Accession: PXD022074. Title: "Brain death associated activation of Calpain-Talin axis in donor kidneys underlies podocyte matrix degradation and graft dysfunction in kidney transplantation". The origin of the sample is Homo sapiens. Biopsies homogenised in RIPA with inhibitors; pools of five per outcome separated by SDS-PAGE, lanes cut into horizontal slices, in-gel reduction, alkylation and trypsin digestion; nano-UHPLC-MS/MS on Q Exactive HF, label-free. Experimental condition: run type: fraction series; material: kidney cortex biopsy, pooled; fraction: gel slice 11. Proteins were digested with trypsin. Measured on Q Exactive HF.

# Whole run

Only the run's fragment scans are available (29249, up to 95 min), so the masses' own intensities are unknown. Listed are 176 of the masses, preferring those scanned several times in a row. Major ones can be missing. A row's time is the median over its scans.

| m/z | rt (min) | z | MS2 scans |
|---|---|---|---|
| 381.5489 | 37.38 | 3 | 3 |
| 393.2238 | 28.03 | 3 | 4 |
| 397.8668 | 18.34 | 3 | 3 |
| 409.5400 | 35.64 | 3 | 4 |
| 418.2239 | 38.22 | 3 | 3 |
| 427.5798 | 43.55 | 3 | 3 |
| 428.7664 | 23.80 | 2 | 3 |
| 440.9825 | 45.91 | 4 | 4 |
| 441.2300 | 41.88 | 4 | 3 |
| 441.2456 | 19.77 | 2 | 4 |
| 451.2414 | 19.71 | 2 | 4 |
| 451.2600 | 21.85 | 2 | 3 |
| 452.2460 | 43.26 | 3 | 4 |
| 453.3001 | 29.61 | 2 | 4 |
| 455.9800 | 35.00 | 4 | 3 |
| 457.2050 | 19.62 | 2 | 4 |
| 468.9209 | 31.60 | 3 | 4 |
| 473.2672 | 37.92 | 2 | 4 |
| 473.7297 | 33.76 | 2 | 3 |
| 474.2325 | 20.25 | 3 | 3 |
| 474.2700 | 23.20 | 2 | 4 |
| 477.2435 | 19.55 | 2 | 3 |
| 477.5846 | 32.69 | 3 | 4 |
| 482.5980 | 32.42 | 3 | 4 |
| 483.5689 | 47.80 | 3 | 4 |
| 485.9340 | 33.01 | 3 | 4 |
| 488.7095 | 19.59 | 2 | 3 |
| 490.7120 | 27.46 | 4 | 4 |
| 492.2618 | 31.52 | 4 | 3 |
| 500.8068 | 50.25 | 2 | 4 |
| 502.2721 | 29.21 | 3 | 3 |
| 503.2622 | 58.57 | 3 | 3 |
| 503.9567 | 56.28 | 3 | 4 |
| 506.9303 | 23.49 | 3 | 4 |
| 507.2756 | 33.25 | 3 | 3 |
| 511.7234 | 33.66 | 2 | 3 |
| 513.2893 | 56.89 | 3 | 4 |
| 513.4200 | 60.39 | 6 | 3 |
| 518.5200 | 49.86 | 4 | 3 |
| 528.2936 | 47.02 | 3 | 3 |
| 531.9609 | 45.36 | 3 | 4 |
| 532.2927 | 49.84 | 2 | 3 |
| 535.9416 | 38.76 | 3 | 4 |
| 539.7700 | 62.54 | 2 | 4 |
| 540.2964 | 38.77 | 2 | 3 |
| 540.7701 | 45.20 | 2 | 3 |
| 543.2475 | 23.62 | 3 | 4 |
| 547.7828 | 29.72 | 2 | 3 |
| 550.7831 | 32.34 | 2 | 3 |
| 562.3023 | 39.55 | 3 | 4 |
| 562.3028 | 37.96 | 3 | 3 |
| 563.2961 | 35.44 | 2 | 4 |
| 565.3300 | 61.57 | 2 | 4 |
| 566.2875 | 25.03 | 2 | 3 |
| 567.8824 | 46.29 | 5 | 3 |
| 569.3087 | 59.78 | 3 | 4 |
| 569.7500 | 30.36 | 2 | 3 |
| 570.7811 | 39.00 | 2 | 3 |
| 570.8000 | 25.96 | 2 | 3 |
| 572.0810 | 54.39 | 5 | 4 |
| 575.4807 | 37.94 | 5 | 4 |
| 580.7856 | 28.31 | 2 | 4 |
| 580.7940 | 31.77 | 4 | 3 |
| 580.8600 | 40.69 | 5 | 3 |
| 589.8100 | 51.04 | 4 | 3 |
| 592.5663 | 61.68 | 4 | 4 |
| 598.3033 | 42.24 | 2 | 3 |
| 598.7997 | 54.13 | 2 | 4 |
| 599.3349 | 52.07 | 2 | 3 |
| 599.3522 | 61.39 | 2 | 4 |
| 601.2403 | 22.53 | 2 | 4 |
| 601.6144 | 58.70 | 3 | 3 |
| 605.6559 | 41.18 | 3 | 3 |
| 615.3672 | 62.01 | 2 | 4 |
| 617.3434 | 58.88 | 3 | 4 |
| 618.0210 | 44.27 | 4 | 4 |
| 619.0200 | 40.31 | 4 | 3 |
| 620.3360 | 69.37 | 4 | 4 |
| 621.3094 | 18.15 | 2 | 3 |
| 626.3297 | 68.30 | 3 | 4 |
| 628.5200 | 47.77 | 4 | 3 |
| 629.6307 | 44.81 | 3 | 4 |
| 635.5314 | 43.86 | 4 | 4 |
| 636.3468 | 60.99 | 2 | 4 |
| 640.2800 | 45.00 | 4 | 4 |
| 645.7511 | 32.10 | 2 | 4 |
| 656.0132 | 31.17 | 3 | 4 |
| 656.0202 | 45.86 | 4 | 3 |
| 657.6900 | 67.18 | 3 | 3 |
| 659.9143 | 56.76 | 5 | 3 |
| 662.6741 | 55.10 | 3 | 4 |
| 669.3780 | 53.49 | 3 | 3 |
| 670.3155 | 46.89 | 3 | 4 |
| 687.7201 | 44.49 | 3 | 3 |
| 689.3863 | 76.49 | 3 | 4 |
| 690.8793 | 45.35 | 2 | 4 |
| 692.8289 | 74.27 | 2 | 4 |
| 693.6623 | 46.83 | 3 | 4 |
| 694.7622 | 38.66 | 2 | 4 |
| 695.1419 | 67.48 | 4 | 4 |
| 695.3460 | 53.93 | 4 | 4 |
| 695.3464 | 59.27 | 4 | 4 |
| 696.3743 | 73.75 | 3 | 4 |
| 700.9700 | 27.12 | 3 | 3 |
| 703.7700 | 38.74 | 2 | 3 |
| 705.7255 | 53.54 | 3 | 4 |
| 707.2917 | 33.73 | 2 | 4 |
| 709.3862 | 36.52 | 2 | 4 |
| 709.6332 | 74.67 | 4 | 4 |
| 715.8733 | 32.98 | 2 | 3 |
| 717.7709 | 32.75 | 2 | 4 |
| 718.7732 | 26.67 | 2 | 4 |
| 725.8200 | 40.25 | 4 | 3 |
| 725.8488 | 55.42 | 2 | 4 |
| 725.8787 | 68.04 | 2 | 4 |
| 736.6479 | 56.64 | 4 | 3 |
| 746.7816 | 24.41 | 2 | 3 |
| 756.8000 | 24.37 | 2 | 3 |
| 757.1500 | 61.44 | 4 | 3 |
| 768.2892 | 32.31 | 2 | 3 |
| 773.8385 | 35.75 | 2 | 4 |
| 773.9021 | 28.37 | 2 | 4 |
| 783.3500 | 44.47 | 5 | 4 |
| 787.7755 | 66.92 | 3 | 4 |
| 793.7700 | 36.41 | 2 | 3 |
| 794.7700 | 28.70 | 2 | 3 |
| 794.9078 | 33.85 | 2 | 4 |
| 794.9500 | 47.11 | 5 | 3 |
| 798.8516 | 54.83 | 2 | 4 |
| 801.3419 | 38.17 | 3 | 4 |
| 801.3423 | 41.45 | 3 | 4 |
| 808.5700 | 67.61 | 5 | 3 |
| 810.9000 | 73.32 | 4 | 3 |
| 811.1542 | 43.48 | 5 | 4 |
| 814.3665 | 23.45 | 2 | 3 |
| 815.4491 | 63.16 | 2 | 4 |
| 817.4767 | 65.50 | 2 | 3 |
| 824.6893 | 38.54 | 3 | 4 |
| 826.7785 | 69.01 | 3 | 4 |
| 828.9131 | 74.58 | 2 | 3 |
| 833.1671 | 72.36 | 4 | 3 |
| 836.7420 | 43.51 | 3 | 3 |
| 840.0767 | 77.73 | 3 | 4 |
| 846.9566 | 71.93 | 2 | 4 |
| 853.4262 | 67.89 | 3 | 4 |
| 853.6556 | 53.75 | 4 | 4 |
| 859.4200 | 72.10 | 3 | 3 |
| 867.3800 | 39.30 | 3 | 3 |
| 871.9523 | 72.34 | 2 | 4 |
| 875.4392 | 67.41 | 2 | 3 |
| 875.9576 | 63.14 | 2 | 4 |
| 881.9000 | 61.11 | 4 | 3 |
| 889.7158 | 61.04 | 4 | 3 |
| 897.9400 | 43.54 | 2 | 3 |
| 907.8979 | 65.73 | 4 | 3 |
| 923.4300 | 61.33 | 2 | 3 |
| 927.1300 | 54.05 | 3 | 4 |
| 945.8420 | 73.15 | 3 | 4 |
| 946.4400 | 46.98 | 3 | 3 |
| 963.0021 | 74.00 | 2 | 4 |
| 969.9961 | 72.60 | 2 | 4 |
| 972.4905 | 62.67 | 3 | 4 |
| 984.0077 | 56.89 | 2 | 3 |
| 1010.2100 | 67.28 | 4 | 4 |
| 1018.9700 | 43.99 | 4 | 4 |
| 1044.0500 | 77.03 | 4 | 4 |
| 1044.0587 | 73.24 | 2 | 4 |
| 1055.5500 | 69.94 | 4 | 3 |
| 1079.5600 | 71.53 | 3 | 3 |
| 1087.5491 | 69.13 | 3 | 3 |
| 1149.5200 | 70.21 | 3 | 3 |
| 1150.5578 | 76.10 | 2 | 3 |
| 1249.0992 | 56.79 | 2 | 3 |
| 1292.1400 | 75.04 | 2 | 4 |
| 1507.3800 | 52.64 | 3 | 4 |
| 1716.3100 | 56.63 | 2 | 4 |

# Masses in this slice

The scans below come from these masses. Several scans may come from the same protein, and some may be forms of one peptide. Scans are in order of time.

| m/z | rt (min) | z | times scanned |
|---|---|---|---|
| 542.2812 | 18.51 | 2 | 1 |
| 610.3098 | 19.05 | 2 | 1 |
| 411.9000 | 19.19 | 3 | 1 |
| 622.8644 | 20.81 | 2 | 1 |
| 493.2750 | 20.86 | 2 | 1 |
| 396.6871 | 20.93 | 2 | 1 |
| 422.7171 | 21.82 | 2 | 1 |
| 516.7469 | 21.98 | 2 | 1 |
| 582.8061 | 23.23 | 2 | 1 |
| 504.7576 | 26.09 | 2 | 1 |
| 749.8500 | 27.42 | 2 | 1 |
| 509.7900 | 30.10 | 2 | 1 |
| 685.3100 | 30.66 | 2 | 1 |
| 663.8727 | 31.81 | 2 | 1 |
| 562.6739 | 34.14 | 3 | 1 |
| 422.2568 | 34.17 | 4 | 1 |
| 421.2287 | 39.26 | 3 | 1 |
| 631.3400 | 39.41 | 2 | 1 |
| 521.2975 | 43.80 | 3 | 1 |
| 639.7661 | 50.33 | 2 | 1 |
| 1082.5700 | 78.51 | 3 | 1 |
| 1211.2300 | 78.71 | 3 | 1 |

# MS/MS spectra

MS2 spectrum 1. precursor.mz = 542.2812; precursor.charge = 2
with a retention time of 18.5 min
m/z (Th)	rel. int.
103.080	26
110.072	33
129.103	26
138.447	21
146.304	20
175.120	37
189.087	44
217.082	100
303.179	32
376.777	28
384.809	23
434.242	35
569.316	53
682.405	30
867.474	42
Interpreted peaks: 110.072 [imm(H)] | 175.120 [y1] | 189.087 [a2] | 217.082 [b2] | 434.242 [y7 2+] | 569.316 [y4] | 682.405 [y5] | 867.474 [y7]
Interpretation: SEANIKHER
Conf.: 99%
Source protein: Endonuclease/exonuclease/phosphatase family domain-containing protein 1 (EEPD1, Q7L9B9)

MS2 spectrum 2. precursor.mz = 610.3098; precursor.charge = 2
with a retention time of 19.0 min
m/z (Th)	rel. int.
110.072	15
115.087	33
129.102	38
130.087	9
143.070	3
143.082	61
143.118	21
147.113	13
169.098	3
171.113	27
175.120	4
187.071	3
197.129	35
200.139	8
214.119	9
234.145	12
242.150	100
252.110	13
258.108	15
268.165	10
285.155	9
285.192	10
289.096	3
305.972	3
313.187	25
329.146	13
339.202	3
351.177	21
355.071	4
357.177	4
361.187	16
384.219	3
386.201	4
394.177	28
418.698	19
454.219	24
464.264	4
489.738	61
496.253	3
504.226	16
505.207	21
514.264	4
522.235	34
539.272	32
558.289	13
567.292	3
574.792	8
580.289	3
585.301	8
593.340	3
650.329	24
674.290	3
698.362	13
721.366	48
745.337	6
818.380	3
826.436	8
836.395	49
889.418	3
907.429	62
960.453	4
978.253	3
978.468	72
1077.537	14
Interpreted peaks: 115.087 [a2] | 129.102 [y1-H2O] | 130.087 [y1-NH3] | 143.082 [b2] | 143.118 [internal AV-CO] | 147.113 [y1] | 171.113 [internal AV] | 187.071 [internal AD] | 200.139 [internal AK] | 234.145 [y2] | 242.150 [b3] | 258.108 [internal AAD] | 285.192 [a4] | 289.096 [internal QC[+57.0215]] | 313.187 [b4] | 329.146 [internal AADA] | 357.177 [internal VAAD] | 361.187 [y6 2+] | 386.201 [internal ADAK] | 394.177 [y3] | 418.698 [y7 2+] | 454.219 [y8 2+] | 489.738 [y9 2+] | 504.226 [y4-H2O] | 505.207 [y4-NH3] | 522.235 [y4] | 539.272 [y10 2+] | 574.792 [y11 2+] | 650.329 [y5] | 721.366 [y6] | 818.380 [y7-H2O] | 826.436 [b9] | 836.395 [y7] | 889.418 [y8-H2O] | 907.429 [y8] | 960.453 [y9-H2O] | 978.468 [y9] | 1077.537 [y10]
Interpretation: AAVAADAKQC[+57.0215]SK
Conf.: 99%
Source protein: Glutathione hydrolase 1 proenzyme (GGT1, P19440)

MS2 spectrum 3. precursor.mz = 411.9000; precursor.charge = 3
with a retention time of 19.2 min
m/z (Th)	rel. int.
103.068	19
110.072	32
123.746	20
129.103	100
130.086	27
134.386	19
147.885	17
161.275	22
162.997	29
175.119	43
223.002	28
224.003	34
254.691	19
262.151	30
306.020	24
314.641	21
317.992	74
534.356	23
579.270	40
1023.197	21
Interpreted peaks: none
Interpretation: not identified

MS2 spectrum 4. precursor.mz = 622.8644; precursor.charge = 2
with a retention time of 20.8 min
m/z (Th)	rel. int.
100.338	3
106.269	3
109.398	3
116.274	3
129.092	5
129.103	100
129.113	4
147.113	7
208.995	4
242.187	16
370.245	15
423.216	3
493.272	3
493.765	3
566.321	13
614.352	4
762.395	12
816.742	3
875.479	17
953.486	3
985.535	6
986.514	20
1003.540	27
Interpreted peaks: 129.103 [y1-H2O] | 147.113 [y1] | 242.187 [b2] | 370.245 [b3] | 493.272 [y8-H2O 2+] | 493.765 [y8-NH3 2+] | 614.352 [parent-NH3 2+] | 875.479 [y7] | 985.535 [y8-H2O] | 986.514 [y8-NH3] | 1003.540 [y8]
Interpretation: KLQETKELQK
Conf.: 85%
Source protein: Kinesin-like protein KIF14 (KIF14, Q15058)

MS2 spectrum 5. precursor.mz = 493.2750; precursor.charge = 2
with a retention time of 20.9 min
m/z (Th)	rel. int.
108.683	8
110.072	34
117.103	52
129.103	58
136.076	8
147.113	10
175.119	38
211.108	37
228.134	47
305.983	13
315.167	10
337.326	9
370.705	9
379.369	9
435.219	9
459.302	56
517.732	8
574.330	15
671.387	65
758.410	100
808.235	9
Interpreted peaks: 175.119 [y1] | 211.108 [b2-NH3] | 228.134 [b2] | 315.167 [b3] | 370.705 [y7-H2O 2+] | 459.302 [y4] | 574.330 [y5] | 671.387 [y6] | 758.410 [y7]
Interpretation: VQSPDGVKR
Conf.: 99%
Source protein: Nuclear protein localization protein 4 homolog (NPLOC4, Q8TAT6)

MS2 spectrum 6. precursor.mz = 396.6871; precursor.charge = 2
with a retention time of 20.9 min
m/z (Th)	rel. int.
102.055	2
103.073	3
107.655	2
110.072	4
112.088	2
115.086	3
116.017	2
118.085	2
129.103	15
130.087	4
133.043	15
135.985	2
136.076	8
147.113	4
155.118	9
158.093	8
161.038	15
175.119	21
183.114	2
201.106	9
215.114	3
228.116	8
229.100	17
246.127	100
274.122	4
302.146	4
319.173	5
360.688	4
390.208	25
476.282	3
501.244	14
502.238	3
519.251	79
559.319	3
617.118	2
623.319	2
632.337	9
Interpreted peaks: 102.055 [imm(E)] | 112.088 [imm(R-NH3)] | 133.043 [a1] | 158.093 [y1-NH3] | 175.119 [y1] | 215.114 [y2-NH3] | 246.127 [a2] | 274.122 [b2] | 302.146 [y3-NH3] | 319.173 [y3] | 390.208 [y4] | 501.244 [y5-H2O] | 519.251 [y5] | 632.337 [y6]
Interpretation: C[+57.0215]IEASGR
Conf.: 99%
Source protein: Proline dehydrogenase 1, mitochondrial (PRODH, O43272)

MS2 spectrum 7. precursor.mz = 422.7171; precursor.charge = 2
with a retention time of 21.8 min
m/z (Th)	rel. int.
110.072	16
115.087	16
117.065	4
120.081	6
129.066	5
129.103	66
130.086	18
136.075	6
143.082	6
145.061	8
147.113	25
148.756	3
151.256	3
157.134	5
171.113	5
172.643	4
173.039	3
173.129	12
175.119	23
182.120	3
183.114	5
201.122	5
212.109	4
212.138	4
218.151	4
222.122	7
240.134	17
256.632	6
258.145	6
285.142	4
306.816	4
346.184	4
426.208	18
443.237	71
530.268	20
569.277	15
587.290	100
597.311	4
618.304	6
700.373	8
Interpreted peaks: 117.065 [a2] | 145.061 [b2] | 171.113 [internal LG] | 173.129 [internal SL-CO] | 175.119 [y1] | 183.114 [internal SL-H2O] | 201.122 [internal SL] | 222.122 [y4 2+] | 240.134 [b3-H2O] | 256.632 [y5-H2O 2+] | 258.145 [b3] | 285.142 [y6-H2O 2+] | 346.184 [y3] | 426.208 [y4-NH3] | 443.237 [y4] | 530.268 [y5] | 569.277 [y6-H2O] | 587.290 [y6] | 700.373 [y7]
Interpretation: GSLGSPGNR
Conf.: 99%
Source protein: Harmonin (USH1C, Q9Y6N9)

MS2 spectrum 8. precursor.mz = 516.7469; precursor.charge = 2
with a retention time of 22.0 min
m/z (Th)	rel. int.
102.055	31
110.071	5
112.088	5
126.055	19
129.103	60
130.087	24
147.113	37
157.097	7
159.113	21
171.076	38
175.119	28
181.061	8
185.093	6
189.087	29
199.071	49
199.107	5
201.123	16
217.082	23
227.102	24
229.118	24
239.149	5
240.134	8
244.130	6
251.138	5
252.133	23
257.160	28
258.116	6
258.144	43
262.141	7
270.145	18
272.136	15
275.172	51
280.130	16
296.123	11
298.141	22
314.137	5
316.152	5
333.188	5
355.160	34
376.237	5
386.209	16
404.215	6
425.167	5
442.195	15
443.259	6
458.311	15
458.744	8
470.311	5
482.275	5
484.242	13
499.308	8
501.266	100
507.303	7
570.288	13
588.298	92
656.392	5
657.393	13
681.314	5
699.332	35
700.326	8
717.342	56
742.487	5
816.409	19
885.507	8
Interpreted peaks: 102.055 [a1] | 129.103 [y1-H2O] | 130.087 [y1-NH3] | 147.113 [y1] | 157.097 [internal SP-CO] | 185.093 [internal SP] | 189.087 [a2] | 199.071 [b2-H2O] | 199.107 [internal PE-CO] | 201.123 [internal VE-CO] | 217.082 [b2] | 227.102 [internal PE] | 229.118 [internal VE] | 251.138 [y4 2+] | 257.160 [y2-H2O] | 258.144 [y2-NH3] | 275.172 [y2] | 296.123 [internal ESP-H2O] | 298.141 [b3-H2O] | 314.137 [internal ESP] | 316.152 [b3] | 355.160 [internal PEQ] | 404.215 [y3] | 442.195 [internal SPEQ] | 484.242 [y4-NH3] | 501.266 [y4] | 570.288 [y5-H2O] | 588.298 [y5] | 699.332 [y6-H2O] | 717.342 [y6] | 816.409 [y7]
Interpretation: ESVESPEQK
Conf.: 99%
Source protein: Glutathione hydrolase 1 proenzyme (GGT1, P19440)

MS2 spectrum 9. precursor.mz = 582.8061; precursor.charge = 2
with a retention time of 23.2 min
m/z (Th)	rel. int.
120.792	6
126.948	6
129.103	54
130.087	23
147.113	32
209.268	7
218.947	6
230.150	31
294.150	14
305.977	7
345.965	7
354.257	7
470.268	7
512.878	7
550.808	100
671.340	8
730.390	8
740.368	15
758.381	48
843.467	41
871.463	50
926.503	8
Interpreted peaks: 129.103 [y1-H2O] | 130.087 [y1-NH3] | 147.113 [y1] | 230.150 [y2-CH4SO] | 294.150 [y2] | 470.268 [b4] | 550.808 [parent-CH4SO 2+] | 671.340 [b6] | 740.368 [b7-H2O] | 758.381 [b7] | 843.467 [a8] | 871.463 [b8]
Interpretation: RALENSSLM[+15.9949]K
Conf.: 99%
Source protein: Proline dehydrogenase 1, mitochondrial (PRODH, O43272)

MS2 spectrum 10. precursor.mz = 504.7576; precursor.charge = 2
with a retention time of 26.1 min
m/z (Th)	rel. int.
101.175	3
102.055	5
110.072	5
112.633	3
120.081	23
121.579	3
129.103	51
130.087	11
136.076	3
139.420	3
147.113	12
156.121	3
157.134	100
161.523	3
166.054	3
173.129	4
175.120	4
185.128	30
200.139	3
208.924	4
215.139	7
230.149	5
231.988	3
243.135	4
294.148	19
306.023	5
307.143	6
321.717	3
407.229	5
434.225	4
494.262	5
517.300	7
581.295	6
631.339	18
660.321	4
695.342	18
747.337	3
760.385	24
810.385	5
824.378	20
Interpreted peaks: 102.055 [imm(E)] | 129.103 [y1-H2O] | 130.087 [y1-NH3] | 147.113 [y1] | 157.134 [a2] | 185.128 [b2] | 215.139 [internal LE-CO] | 230.149 [y2-CH4SO] | 243.135 [internal LE] | 294.148 [y2] | 407.229 [y3] | 494.262 [y4] | 517.300 [y5-CH4SO] | 581.295 [y5] | 631.339 [y6-CH4SO] | 695.342 [y6] | 760.385 [y7-CH4SO] | 824.378 [y7]
Interpretation: ALENSSLM[+15.9949]K
Conf.: 99%
Source protein: Proline dehydrogenase 1, mitochondrial (PRODH, O43272)

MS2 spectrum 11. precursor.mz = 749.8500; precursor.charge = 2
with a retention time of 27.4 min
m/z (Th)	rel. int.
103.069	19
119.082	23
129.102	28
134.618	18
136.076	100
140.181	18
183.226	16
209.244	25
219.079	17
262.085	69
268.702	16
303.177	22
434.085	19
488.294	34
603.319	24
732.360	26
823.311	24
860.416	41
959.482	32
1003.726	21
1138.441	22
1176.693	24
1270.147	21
Interpreted peaks: 129.102 [y1-H2O] | 136.076 [imm(Y)] | 488.294 [y4] | 603.319 [y5] | 732.360 [y6] | 860.416 [y7] | 959.482 [y8]
Interpretation: TGYSMVQEN[+0.9840]GQRK
Conf.: 90%
Source protein: RNA-binding protein 47 (RBM47, A0AV96)

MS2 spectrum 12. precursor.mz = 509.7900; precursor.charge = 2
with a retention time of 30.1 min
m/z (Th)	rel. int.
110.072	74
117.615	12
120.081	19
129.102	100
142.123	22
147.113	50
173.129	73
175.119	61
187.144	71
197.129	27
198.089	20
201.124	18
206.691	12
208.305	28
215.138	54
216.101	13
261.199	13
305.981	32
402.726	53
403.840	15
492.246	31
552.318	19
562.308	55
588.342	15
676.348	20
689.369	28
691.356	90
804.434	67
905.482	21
Interpreted peaks: 129.102 [y1-H2O] | 147.113 [y1] | 187.144 [a2] | 197.129 [b2-H2O] | 215.138 [b2] | 402.726 [y6 2+] | 562.308 [y4] | 691.356 [y5] | 804.434 [y6] | 905.482 [y7]
Interpretation: LTLEMQRK
Conf.: 98%
Source protein: Proline dehydrogenase 1, mitochondrial (PRODH, O43272)

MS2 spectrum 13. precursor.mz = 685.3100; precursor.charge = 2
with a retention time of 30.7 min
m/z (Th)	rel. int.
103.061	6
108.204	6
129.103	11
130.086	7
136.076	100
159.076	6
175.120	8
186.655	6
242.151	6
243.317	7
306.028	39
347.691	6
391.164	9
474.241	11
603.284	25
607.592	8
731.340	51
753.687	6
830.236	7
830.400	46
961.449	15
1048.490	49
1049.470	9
Relative to scan 11, this peptide measures about 129.08 Da lighter. Shifted by that mass: that scan's y5 to 474.241 (y4 here), y6 to 603.284 (y5 here), y7 to 731.340 (y6 here), y8 to 830.400 (y7 here).
Interpreted peaks: 136.076 [imm(Y)] | 159.076 [b2] | 175.120 [y1] | 391.164 [b4-H2O] | 474.241 [y4] | 603.284 [y5] | 731.340 [y6] | 830.400 [y7] | 961.449 [y8] | 1048.490 [y9]
Interpretation: TGYSMVQENGQR
Conf.: 99%
Source protein: RNA-binding protein 47 (RBM47, A0AV96)

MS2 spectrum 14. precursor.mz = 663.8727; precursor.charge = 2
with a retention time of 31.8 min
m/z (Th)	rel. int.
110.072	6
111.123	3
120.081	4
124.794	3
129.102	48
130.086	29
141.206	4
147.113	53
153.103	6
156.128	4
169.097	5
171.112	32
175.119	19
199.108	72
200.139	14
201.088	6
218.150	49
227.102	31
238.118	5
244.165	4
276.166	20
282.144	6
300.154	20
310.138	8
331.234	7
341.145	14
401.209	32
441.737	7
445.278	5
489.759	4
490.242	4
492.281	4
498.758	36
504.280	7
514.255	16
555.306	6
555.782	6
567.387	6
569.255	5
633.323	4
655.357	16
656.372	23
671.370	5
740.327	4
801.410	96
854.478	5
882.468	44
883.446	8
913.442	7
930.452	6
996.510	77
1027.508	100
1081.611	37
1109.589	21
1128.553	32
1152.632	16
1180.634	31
Interpreted peaks: 129.102 [a2] | 130.086 [y1-NH3] | 147.113 [y1] | 171.112 [internal GI] | 200.139 [y2-H2O] | 218.150 [y2] | 227.102 [internal PE] | 331.234 [y3] | 341.145 [internal PEN] | 441.737 [b8 2+] | 445.278 [y4] | 489.759 [b9-H2O 2+] | 490.242 [b9-NH3 2+] | 498.758 [b9 2+] | 555.306 [b10 2+] | 655.357 [parent-NH3 2+] | 656.372 [b6] | 671.370 [y6] | 854.478 [a8] | 882.468 [b8] | 883.446 [y8-H2O] | 996.510 [b9] | 1109.589 [b10] | 1152.632 [y10-H2O] | 1180.634 [b11]
Interpretation: VGIRETPENLAK
Conf.: 90%
Source protein: Phenylalanine--tRNA ligase beta subunit (FARSB, Q9NSD9)
Looks chimeric with: TPTPEPAEVETR, charge 2, m/z 663.83; its peaks: 175.119 [y1] | 199.108 [b2] | 276.166 [y2] | 300.154 [b3] | 504.280 [y4] | 633.323 [y5] | 801.410 [y7] | 930.452 [y8] | 1027.508 [y9] | 1128.553 [y10]

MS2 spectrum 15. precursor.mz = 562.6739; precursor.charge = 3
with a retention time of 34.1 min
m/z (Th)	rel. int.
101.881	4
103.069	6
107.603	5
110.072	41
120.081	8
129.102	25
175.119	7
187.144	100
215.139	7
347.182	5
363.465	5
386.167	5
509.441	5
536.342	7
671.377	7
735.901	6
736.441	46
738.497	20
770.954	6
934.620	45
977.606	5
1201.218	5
Interpreted peaks: 110.072 [imm(H)] | 129.102 [y1-H2O] | 187.144 [a2] | 215.139 [b2] | 536.342 [y9 2+] | 736.441 [y13 2+] | 738.497 [y6] | 934.620 [y8]
Interpretation: TITAEVHPVPLRKPK
Conf.: 90%
Source protein: Harmonin (USH1C, Q9Y6N9)

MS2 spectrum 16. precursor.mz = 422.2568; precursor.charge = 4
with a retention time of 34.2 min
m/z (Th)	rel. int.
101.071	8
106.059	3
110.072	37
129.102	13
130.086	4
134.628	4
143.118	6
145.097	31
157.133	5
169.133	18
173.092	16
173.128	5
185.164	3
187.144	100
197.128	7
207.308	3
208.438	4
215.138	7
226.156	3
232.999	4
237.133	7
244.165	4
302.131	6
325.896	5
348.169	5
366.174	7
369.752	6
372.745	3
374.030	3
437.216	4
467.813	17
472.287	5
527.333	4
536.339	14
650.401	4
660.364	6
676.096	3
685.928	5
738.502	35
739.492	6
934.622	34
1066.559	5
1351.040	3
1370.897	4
Same neutral mass as scan 15, in a different charge state and at about the same time. Recurring here: scan 15's b2, y6, y8 and y9 2+.
Interpreted peaks: 110.072 [imm(H)] | 129.102 [y1-H2O] | 130.086 [y1-NH3] | 145.097 [internal TA-CO] | 173.092 [internal TA] | 187.144 [a2] | 197.128 [b2-H2O] | 215.138 [b2] | 226.156 [y2-H2O] | 237.133 [internal VH] | 244.165 [y2] | 348.169 [internal EVH-H2O] | 366.174 [internal EVH] | 369.752 [y6 2+] | 437.216 [internal AEVH] | 467.813 [y8 2+] | 536.339 [y9 2+] | 650.401 [y11 2+] | 685.928 [y12 2+] | 738.502 [y6] | 934.622 [y8]
Interpretation: TITAEVHPVPLRKPK
Conf.: 99%
Source protein: Harmonin (USH1C, Q9Y6N9)

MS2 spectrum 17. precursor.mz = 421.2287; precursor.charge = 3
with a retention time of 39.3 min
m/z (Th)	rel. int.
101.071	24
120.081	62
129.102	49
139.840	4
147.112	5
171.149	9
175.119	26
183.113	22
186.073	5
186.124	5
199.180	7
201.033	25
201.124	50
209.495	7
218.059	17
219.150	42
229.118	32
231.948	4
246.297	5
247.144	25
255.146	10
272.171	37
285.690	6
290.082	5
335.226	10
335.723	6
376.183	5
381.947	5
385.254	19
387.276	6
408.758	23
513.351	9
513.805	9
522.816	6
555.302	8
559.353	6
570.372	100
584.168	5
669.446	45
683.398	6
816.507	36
Interpreted peaks: 120.081 [imm(F)] | 175.119 [y1] | 186.124 [internal GK] | 201.124 [internal EV-CO] | 218.059 [b2] | 219.150 [internal VF-CO] | 229.118 [internal EV] | 247.144 [internal VF] | 255.146 [y2-NH3] | 272.171 [y2] | 285.690 [y5 2+] | 290.082 [internal C[+57.0215]E] | 335.226 [y6 2+] | 385.254 [y3] | 408.758 [y7 2+] | 513.351 [y4] | 513.805 [y9-H2O 2+] | 522.816 [y9 2+] | 570.372 [y5] | 669.446 [y6] | 816.507 [y7]
Interpretation: GC[+57.0215]EVFVGKIPR
Conf.: 99%
Source protein: RNA-binding protein 47 (RBM47, A0AV96) (or a close relative)

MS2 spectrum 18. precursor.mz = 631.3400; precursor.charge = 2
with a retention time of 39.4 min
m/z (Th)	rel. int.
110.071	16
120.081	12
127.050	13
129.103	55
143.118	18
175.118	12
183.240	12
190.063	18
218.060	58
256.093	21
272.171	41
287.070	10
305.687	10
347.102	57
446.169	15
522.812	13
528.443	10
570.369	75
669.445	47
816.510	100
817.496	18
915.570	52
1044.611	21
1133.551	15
The same neutral mass as scan 17, at another charge and at about the same time. Recurring here: that scan's b2, y1, y2, y5, y6, y7 and y9 2+.
Interpreted peaks: 120.081 [imm(F)] | 175.118 [y1] | 190.063 [a2] | 218.060 [b2] | 272.171 [y2] | 347.102 [b3] | 446.169 [b4] | 522.812 [y9 2+] | 570.369 [y5] | 669.445 [y6] | 816.510 [y7] | 915.570 [y8] | 1044.611 [y9]
Interpretation: GC[+57.0215]EVFVGKIPR
Conf.: 99%
Source protein: RNA-binding protein 47 (RBM47, A0AV96) (or a close relative)

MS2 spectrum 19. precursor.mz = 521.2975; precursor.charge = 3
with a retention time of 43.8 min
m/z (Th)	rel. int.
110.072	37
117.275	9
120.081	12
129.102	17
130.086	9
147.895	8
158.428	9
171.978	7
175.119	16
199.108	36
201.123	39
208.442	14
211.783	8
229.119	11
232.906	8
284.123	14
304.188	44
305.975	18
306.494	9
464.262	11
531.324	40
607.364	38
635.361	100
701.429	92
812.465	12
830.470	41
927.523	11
Interpreted peaks: 110.072 [imm(H)] | 175.119 [y1] | 201.123 [a2] | 229.119 [b2] | 284.123 [internal PEG] | 464.262 [y9 2+] | 531.324 [y5] | 607.364 [a5] | 635.361 [b5] | 701.429 [y7] | 812.465 [y8-H2O] | 830.470 [y8] | 927.523 [y9]
Interpretation: LDRLHPEGLGLSVR
Conf.: 90%
Source protein: Harmonin (USH1C, Q9Y6N9)

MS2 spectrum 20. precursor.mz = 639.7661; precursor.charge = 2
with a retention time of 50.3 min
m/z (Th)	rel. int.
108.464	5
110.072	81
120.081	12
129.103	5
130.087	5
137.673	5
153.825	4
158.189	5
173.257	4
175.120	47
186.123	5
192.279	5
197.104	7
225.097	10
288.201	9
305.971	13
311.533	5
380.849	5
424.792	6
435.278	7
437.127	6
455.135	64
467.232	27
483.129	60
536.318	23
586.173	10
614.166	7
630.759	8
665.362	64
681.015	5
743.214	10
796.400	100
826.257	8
Interpreted peaks: 110.072 [imm(H)] | 120.081 [imm(F)] | 175.120 [y1] | 197.104 [internal SH-CO] | 225.097 [internal SH] | 288.201 [y2] | 435.278 [y3] | 455.135 [a4] | 467.232 [y7 2+] | 483.129 [b4] | 536.318 [y4] | 586.173 [a5] | 614.166 [b5] | 630.759 [parent-H2O 2+] | 665.362 [y5] | 743.214 [b6] | 796.400 [y6] | 826.257 [b7-H2O]
Interpretation: C[+39.9949]DSHMETFLR
Conf.: 70%
Source protein: Proline dehydrogenase 1, mitochondrial (PRODH, O43272), if the peptide is right

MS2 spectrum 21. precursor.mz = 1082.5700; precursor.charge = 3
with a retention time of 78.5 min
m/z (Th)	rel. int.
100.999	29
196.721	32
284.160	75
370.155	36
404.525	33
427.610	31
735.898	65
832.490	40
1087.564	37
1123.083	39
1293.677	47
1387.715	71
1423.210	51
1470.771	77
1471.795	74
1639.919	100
Interpreted peaks: none
Interpretation: no confident match

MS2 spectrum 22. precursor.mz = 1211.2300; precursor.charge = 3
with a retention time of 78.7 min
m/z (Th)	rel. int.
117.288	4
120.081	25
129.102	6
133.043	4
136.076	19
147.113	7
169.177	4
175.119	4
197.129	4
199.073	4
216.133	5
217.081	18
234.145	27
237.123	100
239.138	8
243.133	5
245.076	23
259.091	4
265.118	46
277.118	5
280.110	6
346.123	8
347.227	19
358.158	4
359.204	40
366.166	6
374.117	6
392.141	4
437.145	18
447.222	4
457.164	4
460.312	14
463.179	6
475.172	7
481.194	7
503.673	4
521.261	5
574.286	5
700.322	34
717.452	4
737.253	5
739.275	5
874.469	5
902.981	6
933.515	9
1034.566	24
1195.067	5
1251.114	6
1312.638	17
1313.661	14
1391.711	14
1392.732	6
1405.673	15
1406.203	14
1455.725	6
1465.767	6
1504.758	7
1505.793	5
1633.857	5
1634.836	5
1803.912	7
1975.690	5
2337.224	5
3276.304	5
Interpreted peaks: 120.081 [imm(F)] | 129.102 [y1-H2O] | 133.043 [imm(C(cam))] | 136.076 [imm(Y)] | 147.113 [y1] | 216.133 [y2-H2O] | 217.081 [internal TD] | 234.145 [y2] | 237.123 [a2] | 243.133 [internal EL] | 245.076 [internal DE] | 259.091 [internal EE] | 265.118 [b2] | 277.118 [internal EF] | 346.123 [internal TDE] | 347.227 [y3] | 358.158 [internal DEL] | 366.166 [b3] | 374.117 [internal DEE] | 437.145 [internal C[+57.0215]FE] | 447.222 [internal EFGL] | 460.312 [y4] | 463.179 [b4-H2O] | 481.194 [b4] | 717.452 [y6] | 739.275 [b6] | 933.515 [y8] | 1034.566 [y9] | 1391.711 [y12] | 1633.857 [y14]
Interpretation: TYTDEEFDELC[+57.0215]FEFGLELDEITSEKEIISK with an M+2 precursor
Conf.: 90%
Source protein: Phenylalanine--tRNA ligase beta subunit (FARSB, Q9NSD9)

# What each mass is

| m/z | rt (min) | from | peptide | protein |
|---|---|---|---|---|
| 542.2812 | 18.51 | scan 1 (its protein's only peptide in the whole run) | SEANIKHER | EEPD1 (rests on one peptide) |
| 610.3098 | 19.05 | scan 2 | AAVAADAKQC[+57.0215]SK | GGT1 |
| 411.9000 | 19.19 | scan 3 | no label | - |
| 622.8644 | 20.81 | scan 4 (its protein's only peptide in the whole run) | KLQETKELQK | KIF14 (rests on one peptide) |
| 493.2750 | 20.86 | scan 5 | VQSPDGVKR | NPLOC4 |
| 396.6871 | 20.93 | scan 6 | C[+57.0215]IEASGR | PRODH |
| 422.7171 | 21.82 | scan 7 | GSLGSPGNR | USH1C |
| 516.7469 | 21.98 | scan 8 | ESVESPEQK | GGT1 |
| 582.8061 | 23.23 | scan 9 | RALENSSLM[+15.9949]K | PRODH |
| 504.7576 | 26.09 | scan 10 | ALENSSLM[+15.9949]K | PRODH |
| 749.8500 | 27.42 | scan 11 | TGYSMVQEN[+0.9840]GQRK | RBM47 |
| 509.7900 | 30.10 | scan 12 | LTLEMQRK | PRODH |
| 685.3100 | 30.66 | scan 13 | TGYSMVQENGQR | RBM47 |
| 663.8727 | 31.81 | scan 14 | VGIRETPENLAK | FARSB |
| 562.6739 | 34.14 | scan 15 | TITAEVHPVPLRKPK | USH1C |
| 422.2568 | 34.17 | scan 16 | TITAEVHPVPLRKPK | USH1C |
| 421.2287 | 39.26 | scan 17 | GC[+57.0215]EVFVGKIPR | RBM47 (or a close relative) |
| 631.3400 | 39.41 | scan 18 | GC[+57.0215]EVFVGKIPR | RBM47 (or a close relative) |
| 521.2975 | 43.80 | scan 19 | LDRLHPEGLGLSVR | USH1C |
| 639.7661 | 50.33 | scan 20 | C[+39.9949]DSHMETFLR (uncertain) | PRODH, if the peptide is right |
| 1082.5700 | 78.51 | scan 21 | no label | - |
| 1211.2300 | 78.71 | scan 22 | TYTDEEFDELC[+57.0215]FEFGLELDEITSEKEIISK with an M+2 precursor | FARSB |

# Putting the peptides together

- Scans 2 and 8: 2 peptides of Glutathione hydrolase 1 proenzyme (GGT1, P19440). These scans cover residues 41-52 and 301-309 of its 569 residues.
- Scans 6, 9, 10 and 12: 4 peptides of Proline dehydrogenase 1, mitochondrial (PRODH, O43272). These scans cover residues 218-224, 393-400 and 564-573 of its 600 residues. Scan 20 may belong here too.
- Scans 7, 15, 16 and 19: 3 peptides of Harmonin (USH1C, Q9Y6N9). These scans cover residues 90-103, 197-205 and 389-403 of its 552 residues.
- Scans 11, 13, 17 and 18: 3 peptides of RNA-binding protein 47 (RBM47, A0AV96). These scans cover residues 42-54 and 70-80 of its 593 residues. 1 of the peptides could also come from a close relative.
- Scans 14 and 22: 2 peptides of Phenylalanine--tRNA ligase beta subunit (FARSB, Q9NSD9). These scans cover residues 18-47 and 318-329 of its 589 residues.